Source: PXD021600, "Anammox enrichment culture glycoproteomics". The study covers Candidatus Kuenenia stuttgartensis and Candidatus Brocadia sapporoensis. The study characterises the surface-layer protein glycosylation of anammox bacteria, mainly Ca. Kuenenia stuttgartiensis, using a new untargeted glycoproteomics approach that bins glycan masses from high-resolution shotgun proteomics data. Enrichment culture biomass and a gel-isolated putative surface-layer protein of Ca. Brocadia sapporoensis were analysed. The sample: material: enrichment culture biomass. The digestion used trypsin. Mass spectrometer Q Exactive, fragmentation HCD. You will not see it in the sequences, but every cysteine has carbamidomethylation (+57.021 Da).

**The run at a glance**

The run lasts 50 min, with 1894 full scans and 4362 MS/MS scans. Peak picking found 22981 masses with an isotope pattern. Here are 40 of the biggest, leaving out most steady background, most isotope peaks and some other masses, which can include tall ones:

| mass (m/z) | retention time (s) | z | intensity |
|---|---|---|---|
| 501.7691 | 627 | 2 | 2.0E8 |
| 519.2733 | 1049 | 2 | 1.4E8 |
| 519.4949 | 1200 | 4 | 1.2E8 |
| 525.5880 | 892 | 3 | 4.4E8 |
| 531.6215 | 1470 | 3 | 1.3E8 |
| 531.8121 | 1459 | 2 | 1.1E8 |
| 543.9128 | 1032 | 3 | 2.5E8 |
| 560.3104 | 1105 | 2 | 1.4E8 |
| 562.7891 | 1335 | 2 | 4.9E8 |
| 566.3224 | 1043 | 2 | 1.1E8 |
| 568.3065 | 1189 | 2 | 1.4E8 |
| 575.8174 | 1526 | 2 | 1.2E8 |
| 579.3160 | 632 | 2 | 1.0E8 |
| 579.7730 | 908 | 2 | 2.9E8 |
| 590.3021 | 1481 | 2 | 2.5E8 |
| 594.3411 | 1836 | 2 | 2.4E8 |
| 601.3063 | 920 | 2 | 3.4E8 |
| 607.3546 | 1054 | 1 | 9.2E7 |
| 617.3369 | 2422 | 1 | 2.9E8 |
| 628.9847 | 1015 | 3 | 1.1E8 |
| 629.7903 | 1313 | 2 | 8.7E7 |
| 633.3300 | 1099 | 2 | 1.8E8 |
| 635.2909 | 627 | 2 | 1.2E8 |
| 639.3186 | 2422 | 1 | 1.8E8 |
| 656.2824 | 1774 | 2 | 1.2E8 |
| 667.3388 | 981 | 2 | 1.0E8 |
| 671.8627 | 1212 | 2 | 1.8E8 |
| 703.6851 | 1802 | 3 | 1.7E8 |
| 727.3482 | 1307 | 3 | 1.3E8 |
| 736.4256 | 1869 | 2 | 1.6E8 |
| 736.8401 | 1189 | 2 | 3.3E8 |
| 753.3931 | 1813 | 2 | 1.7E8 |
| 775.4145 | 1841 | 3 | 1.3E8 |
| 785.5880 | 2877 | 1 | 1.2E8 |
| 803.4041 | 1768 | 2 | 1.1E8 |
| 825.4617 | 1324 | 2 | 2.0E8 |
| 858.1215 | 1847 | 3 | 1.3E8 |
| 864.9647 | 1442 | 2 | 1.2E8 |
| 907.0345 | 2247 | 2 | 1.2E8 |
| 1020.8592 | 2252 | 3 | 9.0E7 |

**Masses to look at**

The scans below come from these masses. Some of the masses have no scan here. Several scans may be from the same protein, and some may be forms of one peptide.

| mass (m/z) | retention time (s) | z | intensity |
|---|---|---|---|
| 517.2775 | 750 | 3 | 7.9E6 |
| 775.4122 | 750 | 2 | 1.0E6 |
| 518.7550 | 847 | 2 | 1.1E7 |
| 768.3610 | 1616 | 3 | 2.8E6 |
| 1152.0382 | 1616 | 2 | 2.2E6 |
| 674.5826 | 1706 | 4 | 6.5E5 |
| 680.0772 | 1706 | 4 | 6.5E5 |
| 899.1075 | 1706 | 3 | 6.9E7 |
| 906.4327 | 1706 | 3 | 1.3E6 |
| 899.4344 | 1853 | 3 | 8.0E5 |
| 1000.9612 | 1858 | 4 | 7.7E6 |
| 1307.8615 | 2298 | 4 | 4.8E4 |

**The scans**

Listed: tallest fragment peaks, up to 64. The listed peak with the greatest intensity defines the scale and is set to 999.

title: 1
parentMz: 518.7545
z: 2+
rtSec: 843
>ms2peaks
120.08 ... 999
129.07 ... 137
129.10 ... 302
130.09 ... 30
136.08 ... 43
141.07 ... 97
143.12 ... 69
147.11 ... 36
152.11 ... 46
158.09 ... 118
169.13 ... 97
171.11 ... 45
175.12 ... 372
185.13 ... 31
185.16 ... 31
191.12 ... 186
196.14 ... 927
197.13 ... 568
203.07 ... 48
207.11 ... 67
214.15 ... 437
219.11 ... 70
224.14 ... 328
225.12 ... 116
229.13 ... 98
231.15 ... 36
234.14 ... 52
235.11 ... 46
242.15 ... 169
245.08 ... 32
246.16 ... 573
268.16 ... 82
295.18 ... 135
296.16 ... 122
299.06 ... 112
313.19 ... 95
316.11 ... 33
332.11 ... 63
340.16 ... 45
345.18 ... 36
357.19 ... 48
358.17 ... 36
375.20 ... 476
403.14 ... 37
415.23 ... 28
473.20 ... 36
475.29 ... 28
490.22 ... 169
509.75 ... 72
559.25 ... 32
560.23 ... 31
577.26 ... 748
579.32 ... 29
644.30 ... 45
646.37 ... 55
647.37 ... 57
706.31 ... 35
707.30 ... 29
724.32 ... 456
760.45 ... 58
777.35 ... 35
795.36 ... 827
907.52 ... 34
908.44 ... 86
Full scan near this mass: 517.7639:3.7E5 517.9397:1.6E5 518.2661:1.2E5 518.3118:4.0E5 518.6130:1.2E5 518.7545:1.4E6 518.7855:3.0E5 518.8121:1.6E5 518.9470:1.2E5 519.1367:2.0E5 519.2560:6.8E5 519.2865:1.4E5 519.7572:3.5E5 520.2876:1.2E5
Possible sequences:
1. QLAFSDEAR [99%]
Explained peaks: immonium F at 120.08; y7 at 795.36; y5 at 577.26; y2 at 246.16; y3 at 375.20; y6 at 724.32; a2 at 214.15; y1 at 175.12; b2-H2O at 224.14; internal AF-CO at 191.12; y4 at 490.22; b2 at 242.15; b3-H2O at 295.18; b3-NH3 at 296.16; y1-NH3 at 158.09; b2-NH3 at 225.12; y2-NH3 at 229.13; b3 at 313.19; y8 at 908.44; prec-H2O²⁺ at 509.75; internal AF at 219.11; internal FS-CO at 207.11; internal SDE at 332.11; internal SD at 203.07; y3-H2O at 357.19; internal FS at 235.11; b6-H2O at 644.30; internal SDEA at 403.14; y3-NH3 at 358.17; y4-NH3 at 473.20; y6-H2O at 706.31; y7-H2O at 777.35; internal DEA at 316.11; internal DE at 245.08; y5-H2O at 559.25; internal LA at 185.13; y5-NH3 at 560.23; y6-NH3 at 707.30

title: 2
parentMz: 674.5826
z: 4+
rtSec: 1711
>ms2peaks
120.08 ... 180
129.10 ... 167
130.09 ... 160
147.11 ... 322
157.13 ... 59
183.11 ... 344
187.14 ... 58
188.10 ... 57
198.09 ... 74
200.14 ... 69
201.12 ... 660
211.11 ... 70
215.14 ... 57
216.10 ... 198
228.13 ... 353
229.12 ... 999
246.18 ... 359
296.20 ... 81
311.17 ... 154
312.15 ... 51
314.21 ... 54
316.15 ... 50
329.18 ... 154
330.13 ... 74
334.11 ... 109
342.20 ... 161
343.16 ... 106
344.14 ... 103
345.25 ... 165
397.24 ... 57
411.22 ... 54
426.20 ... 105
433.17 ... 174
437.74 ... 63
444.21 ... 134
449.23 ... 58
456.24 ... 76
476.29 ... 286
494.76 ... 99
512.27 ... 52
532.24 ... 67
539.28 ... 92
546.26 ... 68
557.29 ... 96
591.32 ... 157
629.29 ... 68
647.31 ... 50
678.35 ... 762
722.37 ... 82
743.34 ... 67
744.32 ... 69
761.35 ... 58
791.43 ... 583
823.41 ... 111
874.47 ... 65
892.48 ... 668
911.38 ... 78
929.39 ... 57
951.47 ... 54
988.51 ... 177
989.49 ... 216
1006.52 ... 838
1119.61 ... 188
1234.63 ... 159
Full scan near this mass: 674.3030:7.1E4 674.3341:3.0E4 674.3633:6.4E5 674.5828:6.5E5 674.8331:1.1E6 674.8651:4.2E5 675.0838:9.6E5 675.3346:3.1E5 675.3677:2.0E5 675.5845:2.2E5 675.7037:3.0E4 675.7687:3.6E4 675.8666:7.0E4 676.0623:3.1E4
Possible sequences:
1. NTSHTGTETLLDDVFIQTSSVNSTK [90%]
Explained peaks: y1 at 147.11; b2 at 216.10; immonium F at 120.08; y1-H2O at 129.10; y1-NH3 at 130.09; y8 at 823.41; y7 at 722.37; b9-H2O at 911.38; b2-H2O at 198.09; y4 at 449.23; b9 at 929.39; a2 at 188.10; y9 at 951.47
Apparently also in the isolation window: LDINTLSDMVVK [z=2] - b2 at 229.12; y2 at 246.18; b3 at 342.20; y3 at 345.25; b4 at 456.24; y4 at 476.29; b5 at 557.29; y5 at 591.32; y6 at 678.35; y7 at 791.43; y8 at 892.48; y9 at 1006.52; y10 at 1119.61; y11 at 1234.63

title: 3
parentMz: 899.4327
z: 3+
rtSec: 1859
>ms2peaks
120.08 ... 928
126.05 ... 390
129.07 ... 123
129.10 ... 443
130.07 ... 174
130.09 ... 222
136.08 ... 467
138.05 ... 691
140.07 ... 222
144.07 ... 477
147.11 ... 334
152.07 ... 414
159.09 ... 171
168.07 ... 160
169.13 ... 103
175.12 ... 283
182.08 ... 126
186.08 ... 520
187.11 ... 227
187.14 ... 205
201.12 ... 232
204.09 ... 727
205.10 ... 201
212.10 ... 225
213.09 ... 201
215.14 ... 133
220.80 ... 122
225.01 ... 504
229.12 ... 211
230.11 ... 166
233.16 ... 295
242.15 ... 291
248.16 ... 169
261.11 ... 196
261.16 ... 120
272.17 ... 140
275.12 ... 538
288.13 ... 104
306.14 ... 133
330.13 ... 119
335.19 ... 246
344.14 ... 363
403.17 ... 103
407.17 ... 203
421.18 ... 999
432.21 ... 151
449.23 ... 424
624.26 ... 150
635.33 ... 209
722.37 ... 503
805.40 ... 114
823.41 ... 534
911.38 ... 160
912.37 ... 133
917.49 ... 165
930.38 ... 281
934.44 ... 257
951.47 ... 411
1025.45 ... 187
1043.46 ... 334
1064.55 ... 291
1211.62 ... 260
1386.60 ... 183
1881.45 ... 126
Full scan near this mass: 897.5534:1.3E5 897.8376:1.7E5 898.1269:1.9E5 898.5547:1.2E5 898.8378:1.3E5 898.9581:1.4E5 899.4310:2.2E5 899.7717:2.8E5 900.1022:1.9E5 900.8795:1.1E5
Compared with scan 2, the neutral mass is about 0.97 Da heavier. Recurring here: that scan's y1, y4, y7, y8 and y9. Moved by the same mass: scan 2's b9 to 930.38.
Possible sequences:
1. N[Deamidated]TSHTGTETLLDDVFIQTSSVNSTK [90%]
Explained peaks: immonium F at 120.08; y8 at 823.41; y7 at 722.37; y1-H2O at 129.10; y4 at 449.23; y9 at 951.47; internal LDD at 344.14; b10 at 1043.46; y1 at 147.11; y10 at 1064.55; b9 at 930.38; y11 at 1211.62; y9-NH3 at 934.44; y3 at 335.19; y1-NH3 at 130.09; y6 at 635.33; b10-H2O at 1025.45; b13 at 1386.60; y3-H2O²⁺ at 159.09; y2 at 248.16; y4-NH3 at 432.21; b9-H2O at 912.37; internal DDV at 330.13; y8-H2O at 805.40

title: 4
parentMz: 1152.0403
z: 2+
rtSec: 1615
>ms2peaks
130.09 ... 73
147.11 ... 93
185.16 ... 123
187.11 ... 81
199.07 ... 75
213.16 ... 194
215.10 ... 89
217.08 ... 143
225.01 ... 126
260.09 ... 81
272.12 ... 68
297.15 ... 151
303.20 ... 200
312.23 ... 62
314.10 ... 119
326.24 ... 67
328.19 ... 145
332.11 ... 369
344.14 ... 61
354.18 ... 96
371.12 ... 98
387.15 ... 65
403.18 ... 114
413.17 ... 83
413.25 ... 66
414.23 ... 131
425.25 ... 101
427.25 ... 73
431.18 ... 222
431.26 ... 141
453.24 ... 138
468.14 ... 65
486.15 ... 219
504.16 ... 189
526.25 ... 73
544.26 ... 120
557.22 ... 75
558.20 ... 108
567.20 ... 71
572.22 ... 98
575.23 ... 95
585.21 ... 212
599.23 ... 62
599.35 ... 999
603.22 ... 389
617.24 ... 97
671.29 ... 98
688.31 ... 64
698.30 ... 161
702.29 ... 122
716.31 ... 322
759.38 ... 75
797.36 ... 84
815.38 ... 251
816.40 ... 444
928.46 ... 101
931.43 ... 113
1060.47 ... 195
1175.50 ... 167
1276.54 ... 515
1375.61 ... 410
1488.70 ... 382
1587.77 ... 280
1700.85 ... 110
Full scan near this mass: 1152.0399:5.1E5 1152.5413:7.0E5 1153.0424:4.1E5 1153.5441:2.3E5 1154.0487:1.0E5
Possible sequences:
1. GDSEDVIVLVTDEDGCPAQGVK [99%]
Explained peaks: y6 at 599.35; y12 at 1276.54; y8 at 816.40; y13 at 1375.61; b6 at 603.22; y14 at 1488.70; internal DSE at 332.11; b7 at 716.31; y15 at 1587.77; b8 at 815.38; internal SEDV at 431.18; b5-H2O at 486.15; b6-H2O at 585.21; y3 at 303.20; y10 at 1060.47; internal VI at 213.16; b5 at 504.16; y11 at 1175.50; b7-H2O at 698.30; internal PAQ at 297.15; internal DVI at 328.19; internal SE at 217.08; y4 at 431.26; internal PAQGV at 453.24; y4-NH3 at 414.23; internal VI-CO at 185.16; internal DSE-H2O at 314.10; y9 at 931.43; y16 at 1700.85; b9 at 928.46; b4-H2O at 371.12; internal PAQG at 354.18; a6 at 575.23; y1 at 147.11; internal DV at 215.10; b8-H2O at 797.36; internal DV-CO at 187.11; b3 at 260.09; internal SE-H2O at 199.07; y7 at 759.38; y1-NH3 at 130.09; internal DVIV at 427.25; internal IVL at 326.24; y4-H2O at 413.25; y13²⁺ at 688.31; internal VIV at 312.23; internal EDV at 344.14

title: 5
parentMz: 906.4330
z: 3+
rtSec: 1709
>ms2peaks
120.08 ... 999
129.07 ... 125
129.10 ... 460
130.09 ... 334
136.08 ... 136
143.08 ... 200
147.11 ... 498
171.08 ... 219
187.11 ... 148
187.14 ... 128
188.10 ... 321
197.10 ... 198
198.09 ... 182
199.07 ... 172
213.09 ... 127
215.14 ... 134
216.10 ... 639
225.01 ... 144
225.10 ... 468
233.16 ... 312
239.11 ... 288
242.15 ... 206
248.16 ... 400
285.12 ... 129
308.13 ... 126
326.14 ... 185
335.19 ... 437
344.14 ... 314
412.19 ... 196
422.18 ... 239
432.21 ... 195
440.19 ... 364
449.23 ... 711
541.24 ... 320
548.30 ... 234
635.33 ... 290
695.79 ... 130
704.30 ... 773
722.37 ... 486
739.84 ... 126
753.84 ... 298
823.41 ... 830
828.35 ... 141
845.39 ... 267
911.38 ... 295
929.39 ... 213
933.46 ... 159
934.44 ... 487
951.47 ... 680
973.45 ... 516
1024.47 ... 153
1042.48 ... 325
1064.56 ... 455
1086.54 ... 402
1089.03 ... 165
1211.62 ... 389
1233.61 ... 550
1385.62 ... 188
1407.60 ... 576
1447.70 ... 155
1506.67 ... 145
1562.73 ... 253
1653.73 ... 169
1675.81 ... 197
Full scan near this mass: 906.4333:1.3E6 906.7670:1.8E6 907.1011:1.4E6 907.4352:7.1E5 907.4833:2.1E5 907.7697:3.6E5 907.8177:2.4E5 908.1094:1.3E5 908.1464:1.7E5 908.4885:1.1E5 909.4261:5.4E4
Relative to scan 2, this peptide measures about 21.98 Da heavier. Recurring here: that scan's b2, b9, y1, y4, y7, y8 and y9.
Possible sequences:
1. NTSHTGTETLLDDVFIQTSSVNSTK plus a sodium ion in place of a proton (+21.982 Da), site not determined [90%]
Explained peaks: immonium F at 120.08; y8 at 823.41; b13²⁺ at 704.30; y4 at 449.23; y9 at 951.47; b2 at 216.10; b13 at 1407.60; y1 at 147.11; y9-NH3 at 934.44; y7 at 722.37; internal SH at 225.10; y1-H2O at 129.10; y10 at 1064.56; y3 at 335.19; y2 at 248.16; y11 at 1211.62; b4 at 440.19; y1-NH3 at 130.09; b10 at 1042.48; a2 at 188.10; b5 at 541.24; b14²⁺ at 753.84; b9-H2O at 911.38; y6 at 635.33; internal HT at 239.11; y14 at 1562.73; b4-H2O at 422.18; y5 at 548.30; b9 at 929.39; internal IQ at 242.15; internal SH-CO at 197.10; y15 at 1675.81; a4 at 412.19; y4-NH3 at 432.21; internal TSH at 326.14; b2-H2O at 198.09; b2-NH3 at 199.07; b15 at 1653.73; y20²⁺ at 1089.03; y9-H2O at 933.46; y13 at 1447.70; b10-H2O at 1024.47; internal SV at 187.11; b14 at 1506.67; b8 at 828.35; internal TL at 215.14; b13-NH3²⁺ at 695.79; b3-H2O at 285.12; internal TL-CO at 187.14; internal TSH-H2O at 308.13

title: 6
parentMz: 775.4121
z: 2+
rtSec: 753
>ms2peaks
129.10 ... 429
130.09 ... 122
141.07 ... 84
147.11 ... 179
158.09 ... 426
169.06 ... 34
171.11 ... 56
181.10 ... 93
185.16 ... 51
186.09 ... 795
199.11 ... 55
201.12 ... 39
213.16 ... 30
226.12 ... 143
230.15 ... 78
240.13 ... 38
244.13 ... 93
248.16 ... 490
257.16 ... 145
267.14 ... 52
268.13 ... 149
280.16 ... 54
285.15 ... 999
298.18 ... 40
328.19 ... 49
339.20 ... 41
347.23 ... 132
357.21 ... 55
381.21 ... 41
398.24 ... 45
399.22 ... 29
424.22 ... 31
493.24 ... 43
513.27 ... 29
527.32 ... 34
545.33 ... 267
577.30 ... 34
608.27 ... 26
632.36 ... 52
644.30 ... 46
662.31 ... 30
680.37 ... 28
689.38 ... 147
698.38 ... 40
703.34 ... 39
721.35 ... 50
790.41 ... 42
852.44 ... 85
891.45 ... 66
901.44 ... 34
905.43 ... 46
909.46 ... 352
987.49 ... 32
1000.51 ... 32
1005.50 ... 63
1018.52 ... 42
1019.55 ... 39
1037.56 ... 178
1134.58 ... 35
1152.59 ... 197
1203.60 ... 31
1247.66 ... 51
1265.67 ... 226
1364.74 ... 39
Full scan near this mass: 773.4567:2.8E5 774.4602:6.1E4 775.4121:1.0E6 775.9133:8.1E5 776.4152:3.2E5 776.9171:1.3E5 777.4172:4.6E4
Possible sequences:
1. NAVLDKGYGSPTVTK [99%]
Explained peaks: b3 at 285.15; b2 at 186.09; y2 at 248.16; y1-H2O at 129.10; a2 at 158.09; y9 at 909.46; y5 at 545.33; y12 at 1265.67; y11 at 1152.59; y1 at 147.11; y10 at 1037.56; b3-NH3 at 268.13; y7 at 689.38; a3 at 257.16; y3 at 347.23; y1-NH3 at 130.09; internal PT-H2O at 181.10; internal DK at 244.13; y8 at 852.44; y2-H2O at 230.15; y9-H2O at 891.45; b10 at 1005.50; internal AV at 171.11; internal LDK at 357.21; internal PT at 199.11; internal PTV-H2O at 280.16; b3-H2O at 267.14; y6 at 632.36; internal VL-CO at 185.16; y12-H2O at 1247.66; internal VLD at 328.19; b4 at 398.24; b4-NH3 at 381.21; internal PTV at 298.18; b7 at 698.38; y10-H2O at 1019.55; internal TV at 201.12; y13 at 1364.74; y11-H2O at 1134.58; y5-H2O at 527.32; b9-NH3 at 901.44; b2-NH3 at 169.06; b10-H2O at 987.49; b12 at 1203.60; internal VL at 213.16; internal AVLD at 399.22; b5 at 513.27; b7-H2O at 680.37

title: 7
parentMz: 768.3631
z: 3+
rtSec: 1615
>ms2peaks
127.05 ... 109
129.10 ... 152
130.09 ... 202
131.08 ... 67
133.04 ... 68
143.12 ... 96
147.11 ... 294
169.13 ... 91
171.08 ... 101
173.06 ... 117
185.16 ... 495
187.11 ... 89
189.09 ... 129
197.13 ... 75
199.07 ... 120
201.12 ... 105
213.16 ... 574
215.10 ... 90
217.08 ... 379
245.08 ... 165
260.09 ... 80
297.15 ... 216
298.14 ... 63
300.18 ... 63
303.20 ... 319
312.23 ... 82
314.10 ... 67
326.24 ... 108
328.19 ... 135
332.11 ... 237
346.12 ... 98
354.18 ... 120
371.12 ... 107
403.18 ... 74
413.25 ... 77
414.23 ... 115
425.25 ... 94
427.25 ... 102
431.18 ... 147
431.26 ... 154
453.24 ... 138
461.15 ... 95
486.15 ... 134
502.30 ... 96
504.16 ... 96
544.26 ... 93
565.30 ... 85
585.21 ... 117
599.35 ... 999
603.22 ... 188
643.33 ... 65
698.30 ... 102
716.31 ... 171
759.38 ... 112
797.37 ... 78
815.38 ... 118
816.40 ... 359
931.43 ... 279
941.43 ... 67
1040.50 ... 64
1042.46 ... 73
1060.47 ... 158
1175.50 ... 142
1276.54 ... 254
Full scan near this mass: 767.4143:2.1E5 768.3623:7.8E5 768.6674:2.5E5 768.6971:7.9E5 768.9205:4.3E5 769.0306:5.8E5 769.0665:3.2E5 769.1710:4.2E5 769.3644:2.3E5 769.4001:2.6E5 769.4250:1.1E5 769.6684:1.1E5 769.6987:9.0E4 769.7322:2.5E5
The same neutral mass as scan 4, in a different charge state and at about the same time. The peaks in common include that scan's y4, y6, y7, y8, y9, y10, y11 and y12.
Possible sequences:
1. GDSEDVIVLVTDEDGCPAQGVK [99%]
Explained peaks: y6 at 599.35; internal VI at 213.16; internal VI-CO at 185.16; internal SE at 217.08; y8 at 816.40; y3 at 303.20; y1 at 147.11; y9 at 931.43; y12 at 1276.54; internal DSE at 332.11; internal PAQ at 297.15; y1-NH3 at 130.09; b6 at 603.22; b7 at 716.31; internal ED at 245.08; y10 at 1060.47; y4 at 431.26; y1-H2O at 129.10; internal SEDV at 431.18; y11 at 1175.50; internal PAQGV at 453.24; internal DVI at 328.19; b5-H2O at 486.15; internal SE-CO at 189.09; internal PAQG at 354.18; internal SE-H2O at 199.07; b8 at 815.38; b2 at 173.06; b6-H2O at 585.21; y4-NH3 at 414.23; y7 at 759.38; internal IVL at 326.24; b4-H2O at 371.12; internal VT at 201.12; b7-H2O at 698.30; internal DVIV at 427.25; internal TDE at 346.12; y5 at 502.30; b5 at 504.16; internal TDED at 461.15; internal DV at 215.10; internal DV-CO at 187.11; internal VIV at 312.23; b3 at 260.09; b8-H2O at 797.37; y4-H2O at 413.25; y10-H2O at 1042.46; immonium C(cam) at 133.04; internal DSE-H2O at 314.10; y6²⁺ at 300.18

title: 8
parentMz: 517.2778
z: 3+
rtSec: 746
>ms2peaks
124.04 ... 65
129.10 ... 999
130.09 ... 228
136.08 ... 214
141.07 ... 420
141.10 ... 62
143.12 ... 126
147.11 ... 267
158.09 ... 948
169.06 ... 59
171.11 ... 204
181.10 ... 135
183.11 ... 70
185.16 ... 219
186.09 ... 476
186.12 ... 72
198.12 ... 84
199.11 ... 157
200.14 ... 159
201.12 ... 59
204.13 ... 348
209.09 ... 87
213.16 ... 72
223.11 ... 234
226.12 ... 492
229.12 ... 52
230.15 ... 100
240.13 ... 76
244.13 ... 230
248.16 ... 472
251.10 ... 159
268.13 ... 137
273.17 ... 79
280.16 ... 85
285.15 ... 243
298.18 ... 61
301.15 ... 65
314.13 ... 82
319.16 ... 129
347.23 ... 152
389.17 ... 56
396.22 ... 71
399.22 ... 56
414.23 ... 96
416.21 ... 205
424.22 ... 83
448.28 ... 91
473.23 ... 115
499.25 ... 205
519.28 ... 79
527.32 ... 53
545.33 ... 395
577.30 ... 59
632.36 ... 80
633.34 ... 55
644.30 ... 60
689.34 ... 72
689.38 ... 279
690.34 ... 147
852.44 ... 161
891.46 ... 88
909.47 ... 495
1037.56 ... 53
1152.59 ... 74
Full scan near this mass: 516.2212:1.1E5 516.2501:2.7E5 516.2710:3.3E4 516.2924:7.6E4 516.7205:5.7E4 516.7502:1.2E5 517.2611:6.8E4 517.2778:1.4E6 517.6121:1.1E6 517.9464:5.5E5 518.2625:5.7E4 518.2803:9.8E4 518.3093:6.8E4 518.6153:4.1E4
Same neutral mass as scan 6, at another charge and at about the same time. Shared peaks include scan 6's y3, y5, y6, y7, y8, y9, y10 and y11.
Possible sequences:
1. NAVLDKGYGSPTVTK [99%]
Explained peaks: y1-H2O at 129.10; a2 at 158.09; y9 at 909.47; b2 at 186.09; y2 at 248.16; y5 at 545.33; y7 at 689.38; y1 at 147.11; b3 at 285.15; internal DK at 244.13; y1-NH3 at 130.09; internal VL-CO at 185.16; immonium Y at 136.08; internal AV at 171.11; y8 at 852.44; internal PT at 199.11; y3 at 347.23; b3-NH3 at 268.13; internal PT-H2O at 181.10; internal AV-CO at 143.12; y2-H2O at 230.15; internal LDKG at 414.23; y4 at 448.28; y9-H2O at 891.46; internal PTV-H2O at 280.16; y6 at 632.36; y10²⁺ at 519.28; y5²⁺ at 273.17; y11 at 1152.59; internal VL at 213.16; internal KG at 186.12; internal TV-H2O at 183.11; internal DKG at 301.15; internal PTV at 298.18; internal TV at 201.12; b2-NH3 at 169.06; internal AVLD at 399.22; y12²⁺ at 633.34; y10 at 1037.56; y5-H2O at 527.32; internal LD at 229.12

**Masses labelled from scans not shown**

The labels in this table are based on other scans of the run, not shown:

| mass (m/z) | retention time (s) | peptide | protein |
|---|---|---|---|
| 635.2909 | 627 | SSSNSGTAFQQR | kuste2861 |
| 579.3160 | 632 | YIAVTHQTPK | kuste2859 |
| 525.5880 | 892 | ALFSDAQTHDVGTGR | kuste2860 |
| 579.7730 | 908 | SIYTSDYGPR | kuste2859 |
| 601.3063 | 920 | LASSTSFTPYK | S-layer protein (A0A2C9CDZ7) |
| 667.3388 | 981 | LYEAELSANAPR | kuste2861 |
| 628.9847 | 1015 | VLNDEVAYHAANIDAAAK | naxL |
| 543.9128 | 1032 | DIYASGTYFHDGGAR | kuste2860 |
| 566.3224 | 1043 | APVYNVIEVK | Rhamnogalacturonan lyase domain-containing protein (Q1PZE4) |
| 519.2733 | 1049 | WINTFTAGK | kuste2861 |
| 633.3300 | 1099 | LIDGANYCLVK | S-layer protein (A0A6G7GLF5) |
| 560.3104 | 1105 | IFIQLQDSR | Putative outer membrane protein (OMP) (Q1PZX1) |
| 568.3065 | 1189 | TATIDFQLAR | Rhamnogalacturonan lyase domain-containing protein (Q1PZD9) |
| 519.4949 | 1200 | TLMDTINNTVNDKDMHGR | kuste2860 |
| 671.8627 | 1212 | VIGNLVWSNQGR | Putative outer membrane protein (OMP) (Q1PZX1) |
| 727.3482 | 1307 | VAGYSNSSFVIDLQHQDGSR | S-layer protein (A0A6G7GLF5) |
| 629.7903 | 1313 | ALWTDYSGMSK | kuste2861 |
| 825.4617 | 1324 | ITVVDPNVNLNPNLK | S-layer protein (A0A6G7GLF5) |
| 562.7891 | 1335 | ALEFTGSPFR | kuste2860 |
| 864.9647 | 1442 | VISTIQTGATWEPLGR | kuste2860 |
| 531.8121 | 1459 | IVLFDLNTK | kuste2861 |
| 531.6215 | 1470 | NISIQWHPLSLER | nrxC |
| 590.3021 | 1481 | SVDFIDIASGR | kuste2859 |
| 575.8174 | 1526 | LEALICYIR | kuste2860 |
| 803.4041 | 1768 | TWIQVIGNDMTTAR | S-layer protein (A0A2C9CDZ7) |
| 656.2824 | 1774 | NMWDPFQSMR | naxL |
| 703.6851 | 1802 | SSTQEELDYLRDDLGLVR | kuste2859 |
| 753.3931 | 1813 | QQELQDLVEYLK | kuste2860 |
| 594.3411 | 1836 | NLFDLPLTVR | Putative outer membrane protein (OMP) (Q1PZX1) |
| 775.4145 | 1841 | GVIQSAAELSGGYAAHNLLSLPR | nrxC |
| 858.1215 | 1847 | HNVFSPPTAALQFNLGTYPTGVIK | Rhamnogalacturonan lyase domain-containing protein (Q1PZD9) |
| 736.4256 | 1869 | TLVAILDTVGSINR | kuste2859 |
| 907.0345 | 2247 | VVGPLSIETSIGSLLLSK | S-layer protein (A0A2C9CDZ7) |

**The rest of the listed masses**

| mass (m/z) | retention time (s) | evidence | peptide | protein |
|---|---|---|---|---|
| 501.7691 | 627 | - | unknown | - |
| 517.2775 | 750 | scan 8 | NAVLDKGYGSPTVTK | Chaperonin GroEL (A0A2C9CFG1) |
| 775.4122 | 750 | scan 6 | NAVLDKGYGSPTVTK | Chaperonin GroEL (A0A2C9CFG1) |
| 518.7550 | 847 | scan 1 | QLAFSDEAR | Chaperonin GroEL (A0A2C9CFG1) |
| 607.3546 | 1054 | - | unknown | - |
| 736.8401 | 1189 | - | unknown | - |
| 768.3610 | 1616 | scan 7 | GDSEDVIVLVTDEDGCPAQGVK | S-layer protein (A0A2C9CDZ7) |
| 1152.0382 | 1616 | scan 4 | GDSEDVIVLVTDEDGCPAQGVK | S-layer protein (A0A2C9CDZ7) |
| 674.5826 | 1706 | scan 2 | NTSHTGTETLLDDVFIQTSSVNSTK | S-layer protein (A0A2C9CDZ7) |
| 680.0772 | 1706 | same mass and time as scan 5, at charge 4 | NTSHTGTETLLDDVFIQTSSVNSTK + a sodium ion in place of a proton (+21.982 Da) (site open) | S-layer protein (A0A2C9CDZ7) |
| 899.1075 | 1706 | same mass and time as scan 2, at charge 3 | NTSHTGTETLLDDVFIQTSSVNSTK | S-layer protein (A0A2C9CDZ7) |
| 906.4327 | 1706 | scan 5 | NTSHTGTETLLDDVFIQTSSVNSTK, carrying a sodium ion in place of a proton (+21.982 Da) at an undetermined site | S-layer protein (A0A2C9CDZ7) |
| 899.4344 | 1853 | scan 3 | N[Deamidated]TSHTGTETLLDDVFIQTSSVNSTK | S-layer protein (A0A2C9CDZ7) |
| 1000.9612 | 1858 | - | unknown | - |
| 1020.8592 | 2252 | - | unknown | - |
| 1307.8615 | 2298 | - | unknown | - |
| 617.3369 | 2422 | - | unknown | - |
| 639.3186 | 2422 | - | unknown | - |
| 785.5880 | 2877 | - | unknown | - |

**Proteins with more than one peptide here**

- Scans 1, 6 and 8: 2 peptides of Chaperonin GroEL (groEL_3, A0A2C9CFG1, Kuenenia stuttgartiensis). These scans cover residues 4-12 and 36-50 of its 556 residues.
- Scans 2, 3, 4, 5 and 7: 2 peptides of S-layer protein (KSMBR1_1301, A0A2C9CDZ7, Kuenenia stuttgartiensis). These scans cover residues 1186-1210 and 1508-1529 of its 1591 residues.